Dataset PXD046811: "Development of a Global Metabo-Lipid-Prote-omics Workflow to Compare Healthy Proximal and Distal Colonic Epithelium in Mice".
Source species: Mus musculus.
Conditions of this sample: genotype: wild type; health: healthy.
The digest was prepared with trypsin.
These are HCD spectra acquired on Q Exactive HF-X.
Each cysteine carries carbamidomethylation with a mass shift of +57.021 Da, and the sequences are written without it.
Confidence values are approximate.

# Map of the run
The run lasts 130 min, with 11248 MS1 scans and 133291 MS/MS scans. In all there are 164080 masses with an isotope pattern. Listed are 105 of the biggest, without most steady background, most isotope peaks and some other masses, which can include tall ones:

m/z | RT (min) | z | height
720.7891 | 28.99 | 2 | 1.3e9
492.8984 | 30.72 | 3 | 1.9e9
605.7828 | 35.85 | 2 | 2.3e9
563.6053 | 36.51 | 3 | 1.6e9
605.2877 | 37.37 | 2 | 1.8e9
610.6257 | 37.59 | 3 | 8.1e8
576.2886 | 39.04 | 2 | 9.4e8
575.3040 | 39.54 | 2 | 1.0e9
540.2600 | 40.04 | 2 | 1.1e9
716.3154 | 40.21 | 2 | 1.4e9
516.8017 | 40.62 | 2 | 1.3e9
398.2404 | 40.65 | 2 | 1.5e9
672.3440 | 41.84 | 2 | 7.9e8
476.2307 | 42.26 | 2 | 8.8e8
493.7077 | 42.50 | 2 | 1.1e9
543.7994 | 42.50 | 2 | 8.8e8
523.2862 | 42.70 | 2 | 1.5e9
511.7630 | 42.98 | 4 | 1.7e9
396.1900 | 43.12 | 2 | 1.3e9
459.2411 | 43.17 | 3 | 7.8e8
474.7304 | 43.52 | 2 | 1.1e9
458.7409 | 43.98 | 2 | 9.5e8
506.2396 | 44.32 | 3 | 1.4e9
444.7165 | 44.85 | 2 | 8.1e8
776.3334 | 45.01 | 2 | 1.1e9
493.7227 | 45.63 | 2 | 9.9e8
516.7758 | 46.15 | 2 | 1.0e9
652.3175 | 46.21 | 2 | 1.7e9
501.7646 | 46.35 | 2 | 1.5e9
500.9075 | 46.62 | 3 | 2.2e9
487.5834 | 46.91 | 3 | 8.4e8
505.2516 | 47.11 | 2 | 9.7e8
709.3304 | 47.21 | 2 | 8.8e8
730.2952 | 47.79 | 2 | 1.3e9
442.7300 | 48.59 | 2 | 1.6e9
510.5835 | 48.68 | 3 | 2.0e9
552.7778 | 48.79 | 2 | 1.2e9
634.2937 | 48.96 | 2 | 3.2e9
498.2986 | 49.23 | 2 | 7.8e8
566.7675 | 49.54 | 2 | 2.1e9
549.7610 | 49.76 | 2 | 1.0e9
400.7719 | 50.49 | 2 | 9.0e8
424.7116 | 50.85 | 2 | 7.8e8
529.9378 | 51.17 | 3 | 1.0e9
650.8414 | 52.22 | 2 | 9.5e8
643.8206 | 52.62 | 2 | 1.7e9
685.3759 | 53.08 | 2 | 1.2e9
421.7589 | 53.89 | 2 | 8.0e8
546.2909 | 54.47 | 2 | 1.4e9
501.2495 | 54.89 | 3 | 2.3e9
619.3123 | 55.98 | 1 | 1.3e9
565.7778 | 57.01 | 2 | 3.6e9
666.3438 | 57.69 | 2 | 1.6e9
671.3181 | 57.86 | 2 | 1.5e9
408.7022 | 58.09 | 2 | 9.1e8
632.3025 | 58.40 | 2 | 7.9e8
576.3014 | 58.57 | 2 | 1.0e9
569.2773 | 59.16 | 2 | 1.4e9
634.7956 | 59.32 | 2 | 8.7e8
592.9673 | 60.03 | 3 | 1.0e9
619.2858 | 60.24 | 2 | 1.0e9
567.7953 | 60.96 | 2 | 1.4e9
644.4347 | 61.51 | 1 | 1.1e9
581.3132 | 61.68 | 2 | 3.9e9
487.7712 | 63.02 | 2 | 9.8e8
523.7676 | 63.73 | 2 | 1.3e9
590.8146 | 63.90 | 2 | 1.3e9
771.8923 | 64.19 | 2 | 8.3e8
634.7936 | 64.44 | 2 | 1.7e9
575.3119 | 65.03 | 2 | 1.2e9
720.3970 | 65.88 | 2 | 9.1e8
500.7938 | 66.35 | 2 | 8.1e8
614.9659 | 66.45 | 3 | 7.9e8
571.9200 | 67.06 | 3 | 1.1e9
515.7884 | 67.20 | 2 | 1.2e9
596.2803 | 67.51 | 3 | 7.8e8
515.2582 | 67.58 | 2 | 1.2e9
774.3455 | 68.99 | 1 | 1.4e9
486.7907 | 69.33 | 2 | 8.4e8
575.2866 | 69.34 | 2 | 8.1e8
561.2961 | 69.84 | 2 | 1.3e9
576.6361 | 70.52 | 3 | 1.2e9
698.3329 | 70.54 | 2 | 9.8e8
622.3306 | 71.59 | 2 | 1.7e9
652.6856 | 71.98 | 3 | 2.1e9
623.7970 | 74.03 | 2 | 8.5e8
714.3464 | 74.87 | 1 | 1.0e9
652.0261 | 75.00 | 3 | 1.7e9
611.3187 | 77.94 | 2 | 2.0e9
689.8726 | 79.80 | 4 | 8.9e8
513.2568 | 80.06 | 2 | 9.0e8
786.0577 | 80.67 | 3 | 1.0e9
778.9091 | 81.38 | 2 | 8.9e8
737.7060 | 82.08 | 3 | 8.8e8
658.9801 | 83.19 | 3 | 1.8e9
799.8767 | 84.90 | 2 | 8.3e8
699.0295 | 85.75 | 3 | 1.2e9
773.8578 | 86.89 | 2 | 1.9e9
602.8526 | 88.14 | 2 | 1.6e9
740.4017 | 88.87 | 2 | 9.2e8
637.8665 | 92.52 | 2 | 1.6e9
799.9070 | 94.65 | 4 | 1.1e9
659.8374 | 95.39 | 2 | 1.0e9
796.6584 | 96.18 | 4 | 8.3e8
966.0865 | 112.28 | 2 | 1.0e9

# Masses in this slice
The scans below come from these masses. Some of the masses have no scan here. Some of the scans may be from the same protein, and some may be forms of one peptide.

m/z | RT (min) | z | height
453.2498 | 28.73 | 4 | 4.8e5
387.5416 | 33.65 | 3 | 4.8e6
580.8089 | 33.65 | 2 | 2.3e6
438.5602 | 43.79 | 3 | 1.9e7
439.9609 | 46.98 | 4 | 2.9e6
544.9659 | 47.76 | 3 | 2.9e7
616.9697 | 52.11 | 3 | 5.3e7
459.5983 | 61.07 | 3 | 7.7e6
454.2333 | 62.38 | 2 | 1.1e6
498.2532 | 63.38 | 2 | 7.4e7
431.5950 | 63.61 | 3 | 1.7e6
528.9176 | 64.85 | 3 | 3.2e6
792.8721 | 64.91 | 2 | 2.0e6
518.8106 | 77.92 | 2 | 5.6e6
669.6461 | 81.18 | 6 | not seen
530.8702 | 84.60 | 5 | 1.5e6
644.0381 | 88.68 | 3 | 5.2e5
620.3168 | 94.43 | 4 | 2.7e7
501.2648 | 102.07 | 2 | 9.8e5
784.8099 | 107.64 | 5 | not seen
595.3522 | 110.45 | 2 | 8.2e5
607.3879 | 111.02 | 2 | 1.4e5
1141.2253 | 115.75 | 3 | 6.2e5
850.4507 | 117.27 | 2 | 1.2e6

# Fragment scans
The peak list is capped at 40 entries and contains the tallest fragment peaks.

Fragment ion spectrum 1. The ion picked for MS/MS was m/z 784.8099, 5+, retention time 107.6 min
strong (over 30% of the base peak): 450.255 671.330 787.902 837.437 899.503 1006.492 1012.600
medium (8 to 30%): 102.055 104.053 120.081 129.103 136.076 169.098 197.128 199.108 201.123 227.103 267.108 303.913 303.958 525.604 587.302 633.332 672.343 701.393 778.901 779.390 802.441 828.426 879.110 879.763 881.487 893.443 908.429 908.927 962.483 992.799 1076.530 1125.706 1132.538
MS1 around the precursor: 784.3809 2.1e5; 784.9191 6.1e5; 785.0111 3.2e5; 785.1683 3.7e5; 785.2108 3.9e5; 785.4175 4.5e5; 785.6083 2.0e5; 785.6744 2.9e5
Matched peaks: 899.50 (y7) | 450.26 (y7 2+) | 267.11 (b2 +EH) | 787.90 (b14 2+) | 525.60 (b14 3+) | 837.44 (b15 2+ +V) | 879.11 (b23 3+) | 129.10 (y1-H2O) | 881.49 (y7-H2O) | 778.90 (b14-H2O 2+) | 779.39 (b14-NH3 2+) | 828.43 (b15-H2O 2+) | 102.06 (a1) | 197.13 (internal VP) | 199.11 (internal PT) | 201.12 (internal IS) | 227.10 (internal PE) | 120.08 (Imm-F) | 136.08 (Imm-Y)
Candidates, best first:
- EHPHVSFVKLEAEAVPEVSEKYEISSVPTFLFFK	about even
From: Glutaredoxin-3 (Glrx3, Q9CQM9), if the peptide is right

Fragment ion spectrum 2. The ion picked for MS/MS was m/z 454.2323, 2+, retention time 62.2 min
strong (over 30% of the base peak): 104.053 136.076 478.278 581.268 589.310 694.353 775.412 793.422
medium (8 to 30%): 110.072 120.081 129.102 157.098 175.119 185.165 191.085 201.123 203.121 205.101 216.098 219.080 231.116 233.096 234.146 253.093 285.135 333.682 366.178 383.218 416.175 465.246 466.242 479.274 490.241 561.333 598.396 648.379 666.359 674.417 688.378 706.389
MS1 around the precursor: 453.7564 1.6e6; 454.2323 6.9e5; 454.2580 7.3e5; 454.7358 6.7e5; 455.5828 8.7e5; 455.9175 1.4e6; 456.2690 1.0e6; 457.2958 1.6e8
Matched peaks: 175.12 (y1 +R) | 490.24 (y3 +WE) | 589.31 (y4 +V) | 688.38 (y5 +V) | 775.41 (y6 +S) | 219.08 (b2 +MS) | 191.09 (a2) | 104.05 (Imm-M)
Candidates, best first:
- MSVVWER selected as M+1	highly likely
From: Dihydropyrimidinase-related protein 5 (Dpysl5, Q9EQF6)

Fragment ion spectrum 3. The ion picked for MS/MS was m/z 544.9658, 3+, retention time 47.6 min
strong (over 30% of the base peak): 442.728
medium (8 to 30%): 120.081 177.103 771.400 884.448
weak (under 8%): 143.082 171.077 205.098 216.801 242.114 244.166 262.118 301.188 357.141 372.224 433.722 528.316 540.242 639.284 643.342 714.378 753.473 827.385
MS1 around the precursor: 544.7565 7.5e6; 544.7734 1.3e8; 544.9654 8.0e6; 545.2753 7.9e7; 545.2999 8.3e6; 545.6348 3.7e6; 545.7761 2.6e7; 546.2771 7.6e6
Matched peaks: 753.47 (y7) | 639.28 (b6)
Candidates, best first:
- NTHTGQIQGSLIHVK	about even
From: Acylcarnitine hydrolase (Ces2c, Q91WG0), if the peptide is right

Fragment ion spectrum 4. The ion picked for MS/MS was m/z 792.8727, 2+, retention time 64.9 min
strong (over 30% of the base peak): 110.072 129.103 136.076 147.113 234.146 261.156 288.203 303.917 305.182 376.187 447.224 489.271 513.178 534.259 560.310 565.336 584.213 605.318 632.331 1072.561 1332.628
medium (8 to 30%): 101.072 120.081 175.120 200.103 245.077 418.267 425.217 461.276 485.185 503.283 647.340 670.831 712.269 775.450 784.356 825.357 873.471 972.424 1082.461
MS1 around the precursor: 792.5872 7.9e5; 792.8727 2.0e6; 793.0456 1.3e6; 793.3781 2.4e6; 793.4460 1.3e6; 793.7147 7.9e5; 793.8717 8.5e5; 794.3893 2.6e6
Matched peaks: 147.11 (y1 +K) | 261.16 (y2 +N) | 503.28 (y4 +LE) | 632.33 (y5 +E) | 873.47 (y7 +LQ) | 1072.56 (y9 +AQ) | 605.32 (y10 2+ +H) | 670.83 (y11 2+ +M) | 245.08 (b2 +DE) | 513.18 (b4 +MH) | 584.21 (b5 +A) | 712.27 (b6 +Q) | 825.36 (b7 +L) | 1082.46 (b9 +QE) | 129.10 (y1-H2O) | 485.19 (a4) | 784.36 (prec-NH3 2+) | 101.07 (Imm-Q) | 110.07 (Imm-H)
Candidates, best first:
- DEMHAQLQELENK	almost certain
From: SUN domain-containing protein 2 (Sun2, Q8BJS4)

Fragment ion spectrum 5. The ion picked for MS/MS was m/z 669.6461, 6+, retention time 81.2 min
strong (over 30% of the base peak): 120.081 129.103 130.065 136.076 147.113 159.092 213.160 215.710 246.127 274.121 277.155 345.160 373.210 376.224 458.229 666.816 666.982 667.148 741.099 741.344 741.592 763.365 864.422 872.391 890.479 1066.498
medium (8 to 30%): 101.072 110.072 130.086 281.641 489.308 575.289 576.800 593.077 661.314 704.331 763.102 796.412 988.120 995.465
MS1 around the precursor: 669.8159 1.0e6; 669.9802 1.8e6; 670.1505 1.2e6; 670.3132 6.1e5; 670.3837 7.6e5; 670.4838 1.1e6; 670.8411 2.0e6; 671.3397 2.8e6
Matched peaks: 147.11 (y1 +K) | 373.21 (y3 +PE) | 741.34 (y12 2+) | 763.37 (b7) | 129.10 (y1-H2O) | 130.09 (y1-NH3) | 130.07 (y2-NH3 2+) | 666.82 (prec-NH3 6+) | 101.07 (Imm-Q) | 110.07 (Imm-H) | 120.08 (Imm-F) | 136.08 (Imm-Y) | 159.09 (Imm-W) | 666.98 (prec-NH3 6+ 13C) | 667.15 (prec-NH3 6+ 13C2)
Candidates, best first:
- [Gln->pyro-Glu]-QSQVHLSWSPAEDHNSPIEKYDIEFEDKEM[Oxidation]APEK	about even
- [Gln->pyro-Glu]-QSQVHLSW[Oxidation]SPAEDHNSPIEKYDIEFEDKEMAPEK	less likely
From: Neural cell adhesion molecule L1 (L1cam, Q6PGJ3), if the peptide is right

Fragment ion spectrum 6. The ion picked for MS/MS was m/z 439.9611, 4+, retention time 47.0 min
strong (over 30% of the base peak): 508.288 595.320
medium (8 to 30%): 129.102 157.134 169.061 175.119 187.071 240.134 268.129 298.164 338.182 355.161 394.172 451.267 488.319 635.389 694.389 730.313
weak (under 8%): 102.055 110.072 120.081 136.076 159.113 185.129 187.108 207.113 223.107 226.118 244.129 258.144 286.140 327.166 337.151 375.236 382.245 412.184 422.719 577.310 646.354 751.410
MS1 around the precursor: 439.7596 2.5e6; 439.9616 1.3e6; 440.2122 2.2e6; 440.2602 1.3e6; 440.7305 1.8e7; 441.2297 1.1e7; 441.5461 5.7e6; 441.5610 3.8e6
Matched peaks: 730.31 (y12 2+) | 185.13 (b2 +AL) | 129.10 (y1-H2O) | 187.11 (y2-NH3) | 157.13 (a2) | 110.07 (Imm-H) | 136.08 (Imm-Y)
Candidates, best first:
- ALLN[Deamidated]NSHYYHMAHGK	less likely
- ALLNN[Deamidated]SHYYHMAHGK	less likely
From: Dihydrolipoyl dehydrogenase, mitochondrial (Dld, O08749), if the peptide is right

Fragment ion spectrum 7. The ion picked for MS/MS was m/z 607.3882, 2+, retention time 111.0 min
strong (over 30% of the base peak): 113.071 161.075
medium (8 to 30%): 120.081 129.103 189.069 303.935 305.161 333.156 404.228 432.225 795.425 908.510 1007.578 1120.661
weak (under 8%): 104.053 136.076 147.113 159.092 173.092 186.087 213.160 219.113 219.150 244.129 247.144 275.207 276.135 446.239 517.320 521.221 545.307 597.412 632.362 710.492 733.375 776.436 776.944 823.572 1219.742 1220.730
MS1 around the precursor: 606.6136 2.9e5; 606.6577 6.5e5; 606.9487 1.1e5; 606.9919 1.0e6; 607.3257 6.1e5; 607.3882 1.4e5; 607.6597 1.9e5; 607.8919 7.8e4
Matched peaks: 597.41 (y5) | 710.49 (y6 +L) | 823.57 (y7 +L) | 173.09 (b2 +TA) | 244.13 (b3 +A) | 120.08 (Imm-F)
Candidates, best first:
- TAAFLLPVIIR	highly likely
From: Probable ATP-dependent RNA helicase DDX59 (Ddx59, Q9DBN9)

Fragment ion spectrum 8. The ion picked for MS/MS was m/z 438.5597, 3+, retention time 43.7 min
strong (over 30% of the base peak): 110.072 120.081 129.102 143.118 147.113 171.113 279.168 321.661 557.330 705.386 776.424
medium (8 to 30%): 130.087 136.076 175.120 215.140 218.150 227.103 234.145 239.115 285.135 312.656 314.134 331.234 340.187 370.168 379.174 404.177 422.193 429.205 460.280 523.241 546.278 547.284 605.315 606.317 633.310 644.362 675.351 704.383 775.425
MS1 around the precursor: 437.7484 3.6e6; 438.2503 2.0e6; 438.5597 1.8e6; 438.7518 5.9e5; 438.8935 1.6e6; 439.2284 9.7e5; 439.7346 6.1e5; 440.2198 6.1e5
Matched peaks: 147.11 (y1 +K) | 218.15 (y2 +A) | 331.23 (y3 +I) | 460.28 (y4 +E) | 557.33 (y5 +P) | 279.17 (y5 2+) | 644.36 (y6 +S) | 285.14 (b2 +FH) | 422.19 (b3 +H) | 523.24 (b4 +T) | 379.17 (b6 2+ +FS) | 129.10 (y1-H2O) | 130.09 (y1-NH3) | 370.17 (b6-H2O 2+) | 227.10 (internal PE) | 239.12 (internal HT) | 314.13 (internal SPE) | 340.19 (internal PEI) | 110.07 (Imm-H) | 120.08 (Imm-F)
Candidates, best first:
- FHHTFSPEIAK	almost certain
From: Protein disulfide-isomerase A4 (Pdia4, P08003)

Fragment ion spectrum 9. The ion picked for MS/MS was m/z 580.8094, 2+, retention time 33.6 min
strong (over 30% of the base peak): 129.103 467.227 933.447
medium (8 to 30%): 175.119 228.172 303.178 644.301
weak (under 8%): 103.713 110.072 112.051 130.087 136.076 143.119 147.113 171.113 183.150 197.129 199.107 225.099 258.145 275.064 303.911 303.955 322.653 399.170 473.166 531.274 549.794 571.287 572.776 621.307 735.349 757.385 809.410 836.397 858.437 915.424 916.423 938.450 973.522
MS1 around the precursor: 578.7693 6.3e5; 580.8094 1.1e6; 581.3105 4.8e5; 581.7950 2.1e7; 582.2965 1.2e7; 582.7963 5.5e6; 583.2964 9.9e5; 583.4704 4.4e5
Matched peaks: 175.12 (y1 +R) | 621.31 (y5) | 735.35 (y6 +N) | 836.40 (y7 +T) | 933.45 (y8 +P) | 467.23 (y8 2+) | 531.27 (y9 2+ +K) | 228.17 (b2 +VK) | 916.42 (y8-NH3) | 171.11 (internal PT-CO) | 199.11 (internal PT)
Candidates, best first:
- VKPTNSMIDR	almost certain
From: Neural cell adhesion molecule L1 (L1cam, Q6PGJ3)

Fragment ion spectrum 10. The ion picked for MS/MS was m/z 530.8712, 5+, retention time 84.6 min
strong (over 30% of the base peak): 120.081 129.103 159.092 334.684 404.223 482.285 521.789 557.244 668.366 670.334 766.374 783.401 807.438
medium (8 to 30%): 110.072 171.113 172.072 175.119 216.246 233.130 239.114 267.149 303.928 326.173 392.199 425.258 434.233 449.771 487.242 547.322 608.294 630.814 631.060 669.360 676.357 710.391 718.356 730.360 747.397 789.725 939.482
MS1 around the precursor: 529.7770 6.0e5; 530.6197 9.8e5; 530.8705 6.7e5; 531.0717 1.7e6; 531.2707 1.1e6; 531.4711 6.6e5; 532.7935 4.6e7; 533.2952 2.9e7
Matched peaks: 175.12 (y1 +R) | 425.26 (y3 +HI) | 482.29 (y4 +G) | 668.37 (y5 +W) | 334.68 (y5 2+) | 783.40 (y6 +D) | 392.20 (y6 2+) | 939.48 (y8 +GV) | 608.29 (y10 2+ +FE) | 730.36 (y12 2+ +PF) | 487.24 (y12 3+) | 171.11 (b2 +IG) | 233.13 (y4-NH3 2+) | 326.17 (y5-NH3 2+) | 766.37 (y6-NH3) | 267.15 (b3-H2O) | 172.07 (internal GN) | 110.07 (Imm-H) | 120.08 (Imm-F) | 159.09 (Imm-W)
Candidates, best first:
- IGNGGVEEIKGHPFFEGVDWGHIR	highly likely
From: Serine/threonine-protein kinase 38-like (Stk38l, Q7TSE6)

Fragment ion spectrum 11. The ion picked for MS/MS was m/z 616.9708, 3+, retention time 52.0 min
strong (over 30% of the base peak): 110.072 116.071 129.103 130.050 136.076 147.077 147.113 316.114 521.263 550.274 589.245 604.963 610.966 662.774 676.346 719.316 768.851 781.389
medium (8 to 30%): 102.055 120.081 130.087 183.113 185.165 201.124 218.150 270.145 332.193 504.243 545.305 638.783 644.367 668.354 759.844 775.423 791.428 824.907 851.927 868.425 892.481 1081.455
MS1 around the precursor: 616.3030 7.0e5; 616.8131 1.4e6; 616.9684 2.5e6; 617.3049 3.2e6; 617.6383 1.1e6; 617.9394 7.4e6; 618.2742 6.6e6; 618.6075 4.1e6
Against scan 8, the neutral mass is about 535.23 Da heavier. The peaks in common include scan 8's y1, y2 and y6.
Matched peaks: 147.11 (y1 +K) | 218.15 (y2 +A) | 644.37 (y6) | 791.43 (y7 +F) | 892.48 (y8 +T) | 759.84 (b12 2+) | 129.10 (y1-H2O) | 130.09 (y1-NH3) | 201.12 (y2-NH3) | 851.93 (y14-NH3 2+) | 102.06 (a1) | 610.97 (prec-H2O 3+) | 110.07 (Imm-H) | 120.08 (Imm-F) | 136.08 (Imm-Y)
Candidates, best first:
- EDYKFHHTFSPEIAK	highly likely
From: Protein disulfide-isomerase A4 (Pdia4, P08003)

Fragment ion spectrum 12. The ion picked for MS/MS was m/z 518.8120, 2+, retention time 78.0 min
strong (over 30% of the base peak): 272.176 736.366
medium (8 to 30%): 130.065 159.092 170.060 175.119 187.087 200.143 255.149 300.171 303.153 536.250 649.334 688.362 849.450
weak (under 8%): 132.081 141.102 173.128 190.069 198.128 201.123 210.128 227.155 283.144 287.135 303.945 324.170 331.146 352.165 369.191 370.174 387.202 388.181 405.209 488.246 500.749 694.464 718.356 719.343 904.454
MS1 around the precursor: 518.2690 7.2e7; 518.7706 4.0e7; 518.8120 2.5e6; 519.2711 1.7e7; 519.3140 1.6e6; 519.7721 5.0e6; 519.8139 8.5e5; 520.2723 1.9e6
Matched peaks: 175.12 (y1 +R) | 694.46 (y6) | 210.13 (b3-H2O)
Candidates, best first:
- AGVDPLVPLR	about even
From: N-acetyl-D-glucosamine kinase (Nagk, Q9QZ08), if the peptide is right
Further peaks fit a co-eluting peptide: WISIMTER/2 at m/z 518.27, with 300.17 (b2) | 387.20 (b3) | 405.21 (y3) | 536.25 (y4) | 649.33 (y5) | 736.37 (y6) | 849.45 (y7)

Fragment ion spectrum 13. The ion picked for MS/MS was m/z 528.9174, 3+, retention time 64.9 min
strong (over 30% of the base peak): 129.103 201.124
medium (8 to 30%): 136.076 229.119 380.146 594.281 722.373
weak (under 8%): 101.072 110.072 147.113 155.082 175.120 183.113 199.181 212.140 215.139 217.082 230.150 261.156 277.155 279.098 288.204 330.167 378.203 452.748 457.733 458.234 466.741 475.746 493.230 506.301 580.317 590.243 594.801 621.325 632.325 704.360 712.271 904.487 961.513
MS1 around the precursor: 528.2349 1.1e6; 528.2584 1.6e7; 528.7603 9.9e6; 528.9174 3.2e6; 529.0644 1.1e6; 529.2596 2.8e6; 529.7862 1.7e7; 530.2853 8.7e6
The same neutral mass as scan 4, at another charge and at about the same time. The peaks in common include scan 4's b6, y1, y2 and y5.
Matched peaks: 147.11 (y1 +K) | 261.16 (y2 +N) | 632.33 (y5 +ELE) | 712.27 (b6) | 129.10 (y1-H2O) | 217.08 (a2) | 101.07 (Imm-Q) | 110.07 (Imm-H)
Candidates, best first:
- DEMHAQLQELENK	highly likely
From: SUN domain-containing protein 2 (Sun2, Q8BJS4)

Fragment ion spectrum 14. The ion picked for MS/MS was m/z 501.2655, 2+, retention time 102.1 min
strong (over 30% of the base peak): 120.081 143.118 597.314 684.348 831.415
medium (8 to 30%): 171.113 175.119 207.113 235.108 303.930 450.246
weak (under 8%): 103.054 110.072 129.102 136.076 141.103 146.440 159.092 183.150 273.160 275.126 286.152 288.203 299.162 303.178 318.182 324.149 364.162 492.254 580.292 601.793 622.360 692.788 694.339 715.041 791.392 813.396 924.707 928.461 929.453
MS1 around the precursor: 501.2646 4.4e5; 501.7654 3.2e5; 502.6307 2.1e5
Matched peaks: 175.12 (y1 +R) | 303.18 (y2 +Q) | 450.25 (y3 +F) | 597.31 (y4 +F) | 299.16 (y4 2+) | 684.35 (y5 +S) | 831.42 (y6 +F) | 171.11 (b2 +GI) | 318.18 (b3 +F) | 286.15 (y2-NH3) | 580.29 (y4-NH3) | 143.12 (a2) | 207.11 (internal FS-CO) | 235.11 (internal FS) | 120.08 (Imm-F)
Candidates, best first:
- GIFSFFQR	almost certain
From: Cordon-bleu protein-like 1 (Cobll1, Q3UMF0)

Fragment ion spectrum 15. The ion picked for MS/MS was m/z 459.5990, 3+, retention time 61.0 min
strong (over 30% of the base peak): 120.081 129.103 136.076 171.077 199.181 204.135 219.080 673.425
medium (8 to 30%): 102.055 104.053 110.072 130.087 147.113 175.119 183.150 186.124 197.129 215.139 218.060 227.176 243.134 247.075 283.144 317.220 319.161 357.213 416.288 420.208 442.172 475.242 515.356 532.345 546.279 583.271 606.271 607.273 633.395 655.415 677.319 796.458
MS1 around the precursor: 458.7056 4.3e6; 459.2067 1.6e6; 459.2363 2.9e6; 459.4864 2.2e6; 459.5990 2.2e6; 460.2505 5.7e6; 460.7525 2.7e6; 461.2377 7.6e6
Matched peaks: 147.11 (y1 +K) | 532.35 (y5) | 633.40 (y6 +T) | 796.46 (y7 +Y) | 129.10 (y1-H2O) | 130.09 (y1-NH3) | 102.06 (Imm-E) | 136.08 (Imm-Y)
Candidates, best first:
- QLEPIYTSLGKK	highly likely
From: Protein disulfide-isomerase A4 (Pdia4, P08003)
Further peaks fit a co-eluting peptide: DMGTVVLGK/2 at m/z 460.25, with 204.14 (y2) | 247.08 (b2) | 317.22 (y3) | 416.29 (y4) | 515.36 (y5) | 673.43 (y7)

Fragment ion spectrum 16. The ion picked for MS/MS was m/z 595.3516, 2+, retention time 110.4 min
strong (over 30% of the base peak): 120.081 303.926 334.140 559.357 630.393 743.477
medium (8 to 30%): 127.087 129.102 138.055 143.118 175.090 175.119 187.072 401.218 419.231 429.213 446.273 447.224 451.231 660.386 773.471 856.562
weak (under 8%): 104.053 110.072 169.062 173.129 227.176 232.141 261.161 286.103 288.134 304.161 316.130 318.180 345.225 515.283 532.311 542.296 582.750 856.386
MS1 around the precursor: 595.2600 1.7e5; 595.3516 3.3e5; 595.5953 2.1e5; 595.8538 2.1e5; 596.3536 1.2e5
Matched peaks: 175.12 (y1 +R) | 232.14 (y2 +G) | 345.23 (y3 +L) | 446.27 (y4 +T) | 559.36 (y5 +L) | 630.39 (y6 +A) | 743.48 (y7 +L) | 856.56 (y8 +L) | 187.07 (b2 +EG) | 334.14 (b3 +F) | 447.22 (b4 +L) | 169.06 (b2-H2O) | 316.13 (b3-H2O) | 429.21 (b4-H2O) | 542.30 (b5-H2O) | 419.23 (a4) | 227.18 (internal LL) | 261.16 (internal FL) | 318.18 (internal GFL) | 120.08 (Imm-F)
Candidates, best first:
- EGFLLALTLGR	almost certain
From: N-acetyl-D-glucosamine kinase (Nagk, Q9QZ08)

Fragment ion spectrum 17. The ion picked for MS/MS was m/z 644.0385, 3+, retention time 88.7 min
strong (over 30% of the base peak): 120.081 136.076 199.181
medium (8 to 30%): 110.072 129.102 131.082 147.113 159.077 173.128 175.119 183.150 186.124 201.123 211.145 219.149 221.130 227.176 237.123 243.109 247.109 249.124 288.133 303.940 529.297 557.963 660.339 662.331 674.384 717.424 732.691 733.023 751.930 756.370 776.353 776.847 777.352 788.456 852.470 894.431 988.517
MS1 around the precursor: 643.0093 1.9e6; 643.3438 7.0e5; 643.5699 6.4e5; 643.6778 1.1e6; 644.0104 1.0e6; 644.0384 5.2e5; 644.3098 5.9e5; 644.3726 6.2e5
Matched peaks: 147.11 (y1 +K) | 674.38 (y6) | 751.93 (y13 2+) | 852.47 (y15 2+ +SN) | 227.18 (b2 +LL) | 129.10 (y1-H2O) | 199.18 (a2) | 136.08 (Imm-Y)
Candidates, best first:
- LLSNPLLQTYLPNSTKK	highly likely
From: Protein HID1 (Hid1, Q8R1F6)

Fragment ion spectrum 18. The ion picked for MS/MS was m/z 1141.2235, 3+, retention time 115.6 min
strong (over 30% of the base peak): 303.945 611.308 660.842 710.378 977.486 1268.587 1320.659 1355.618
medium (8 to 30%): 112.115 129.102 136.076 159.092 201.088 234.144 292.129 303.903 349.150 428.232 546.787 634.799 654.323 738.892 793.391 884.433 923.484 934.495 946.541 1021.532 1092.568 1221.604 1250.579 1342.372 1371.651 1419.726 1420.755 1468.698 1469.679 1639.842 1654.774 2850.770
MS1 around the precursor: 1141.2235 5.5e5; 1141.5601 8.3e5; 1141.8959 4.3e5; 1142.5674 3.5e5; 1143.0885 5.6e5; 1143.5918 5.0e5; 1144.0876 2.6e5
Matched peaks: 234.14 (y2 +SK) | 654.32 (y5 +CFL) | 884.43 (y7 +TE) | 1268.59 (y11) | 634.80 (y11 2+) | 1355.62 (y12 +S) | 1468.70 (y13 +L) | 1654.77 (y14 +W) | 710.38 (b6) | 1021.53 (b9 +PDV) | 1092.57 (b10 +A) | 546.79 (b10 2+) | 1221.60 (b11 +E) | 611.31 (b11 2+) | 1320.66 (b12 +V) | 660.84 (b12 2+) | 1419.73 (b13 +V) | 738.89 (b14 2+ +G) | 1639.84 (b15 +Y) | 977.49 (b17 2+ +QW) | 129.10 (y1-H2O) | 1250.58 (y11-H2O) | 201.09 (internal AE) | 292.13 (internal YQ) | 349.15 (internal GYQ) | 428.23 (internal QWL) | 136.08 (Imm-Y) | 159.09 (Imm-W)
Candidates, best first:
- DIPRVEPDVAEVVGYQWLSPSEATECFLSK	almost certain
From: Acyl-coenzyme A diphosphatase NUDT19 (Nudt19, P11930)

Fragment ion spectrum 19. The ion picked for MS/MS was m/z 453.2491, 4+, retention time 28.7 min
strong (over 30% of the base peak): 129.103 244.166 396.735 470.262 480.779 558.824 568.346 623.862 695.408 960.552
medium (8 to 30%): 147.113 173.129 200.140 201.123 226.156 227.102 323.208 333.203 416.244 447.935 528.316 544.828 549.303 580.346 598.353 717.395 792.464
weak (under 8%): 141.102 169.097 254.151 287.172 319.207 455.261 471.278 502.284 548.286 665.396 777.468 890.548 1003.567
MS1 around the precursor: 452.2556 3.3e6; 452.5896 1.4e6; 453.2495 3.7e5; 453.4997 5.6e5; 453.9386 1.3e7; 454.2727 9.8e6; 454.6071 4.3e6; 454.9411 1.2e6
Matched peaks: -
Candidates, best first: unassigned

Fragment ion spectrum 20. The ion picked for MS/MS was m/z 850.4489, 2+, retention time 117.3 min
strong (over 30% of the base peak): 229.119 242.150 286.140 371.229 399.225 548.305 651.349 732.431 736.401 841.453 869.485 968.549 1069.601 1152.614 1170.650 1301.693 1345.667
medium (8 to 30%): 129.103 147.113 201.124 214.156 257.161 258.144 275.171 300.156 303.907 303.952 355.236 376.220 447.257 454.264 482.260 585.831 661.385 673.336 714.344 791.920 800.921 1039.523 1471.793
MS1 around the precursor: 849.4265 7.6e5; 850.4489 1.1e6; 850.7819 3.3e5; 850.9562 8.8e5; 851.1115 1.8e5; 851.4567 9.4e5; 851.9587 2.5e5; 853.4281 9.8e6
Matched peaks: 147.11 (y1 +K) | 1345.67 (y11) | 673.34 (y11 2+) | 242.15 (b2 +QL) | 355.24 (b3 +I) | 129.10 (y1-H2O) | 214.16 (a2) | 841.45 (prec-H2O 2+)
Candidates, best first:
- QLIPFFTTLNCAFK	about even
From: Protein DOP1B (Dop1b, Q3UHQ6), if the peptide is right

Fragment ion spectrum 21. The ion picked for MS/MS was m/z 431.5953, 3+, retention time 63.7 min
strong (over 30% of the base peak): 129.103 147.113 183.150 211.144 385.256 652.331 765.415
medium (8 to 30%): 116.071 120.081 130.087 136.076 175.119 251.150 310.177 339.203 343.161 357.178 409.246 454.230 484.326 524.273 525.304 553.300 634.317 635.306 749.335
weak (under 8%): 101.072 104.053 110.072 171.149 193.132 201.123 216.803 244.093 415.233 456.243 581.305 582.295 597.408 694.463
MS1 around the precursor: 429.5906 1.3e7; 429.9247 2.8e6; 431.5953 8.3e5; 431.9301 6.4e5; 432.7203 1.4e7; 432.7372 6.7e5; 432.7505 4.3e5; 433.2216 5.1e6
Matched peaks: 175.12 (y1 +R) | 385.26 (y3 +PL) | 193.13 (y3 2+) | 484.33 (y4 +V) | 597.41 (y5 +L) | 694.46 (y6 +P) | 581.31 (b6-H2O) | 582.30 (b6-NH3) | 101.07 (a1)
Candidates, best first:
- QKAGVDPLVPLR	highly likely
From: N-acetyl-D-glucosamine kinase (Nagk, Q9QZ08)

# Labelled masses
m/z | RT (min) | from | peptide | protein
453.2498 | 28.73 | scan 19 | unlabelled | -
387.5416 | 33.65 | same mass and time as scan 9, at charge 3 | VKPTNSMIDR | L1cam
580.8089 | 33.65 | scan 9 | VKPTNSMIDR | L1cam
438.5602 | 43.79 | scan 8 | FHHTFSPEIAK | Pdia4
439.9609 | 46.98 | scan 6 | ALLN[Deamidated]NSHYYHMAHGK (only a guess) | Dld, if the peptide is right
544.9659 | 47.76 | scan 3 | NTHTGQIQGSLIHVK (uncertain) | Ces2c, if the peptide is right
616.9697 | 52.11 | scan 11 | EDYKFHHTFSPEIAK | Pdia4
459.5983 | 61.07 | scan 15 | QLEPIYTSLGKK | Pdia4
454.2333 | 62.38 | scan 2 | MSVVWER selected as M+1 | Dpysl5
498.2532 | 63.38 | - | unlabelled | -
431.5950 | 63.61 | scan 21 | QKAGVDPLVPLR | Nagk
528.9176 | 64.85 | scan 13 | DEMHAQLQELENK | Sun2
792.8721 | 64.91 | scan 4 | DEMHAQLQELENK | Sun2
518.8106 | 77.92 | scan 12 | AGVDPLVPLR (uncertain) | Nagk, if the peptide is right
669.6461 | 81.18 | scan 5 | [Gln->pyro-Glu]-QSQVHLSWSPAEDHNSPIEKYDIEFEDKEM[Oxidation]APEK (only a guess) | L1cam, if the peptide is right
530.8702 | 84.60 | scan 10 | IGNGGVEEIKGHPFFEGVDWGHIR | Stk38l
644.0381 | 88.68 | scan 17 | LLSNPLLQTYLPNSTKK | Hid1
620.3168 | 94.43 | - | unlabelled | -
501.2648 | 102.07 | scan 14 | GIFSFFQR | Cobll1
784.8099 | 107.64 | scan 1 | EHPHVSFVKLEAEAVPEVSEKYEISSVPTFLFFK (uncertain) | Glrx3, if the peptide is right
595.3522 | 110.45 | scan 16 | EGFLLALTLGR | Nagk
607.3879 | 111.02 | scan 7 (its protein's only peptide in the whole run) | TAAFLLPVIIR | Ddx59 (rests on one peptide)
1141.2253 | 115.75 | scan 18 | DIPRVEPDVAEVVGYQWLSPSEATECFLSK | Nudt19
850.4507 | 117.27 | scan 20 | QLIPFFTTLNCAFK (uncertain) | Dop1b, if the peptide is right

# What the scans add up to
- Scans 8, 11 and 15: 3 peptides of Protein disulfide-isomerase A4 (Pdia4, P08003). These scans cover residues 325-339 and 553-564 of its 638 residues.
- Scans 16 and 21: 2 peptides of N-acetyl-D-glucosamine kinase (Nagk, Q9QZ08). These scans cover residues 58-69 and 281-291 of its 343 residues. Scan 12 may belong here too.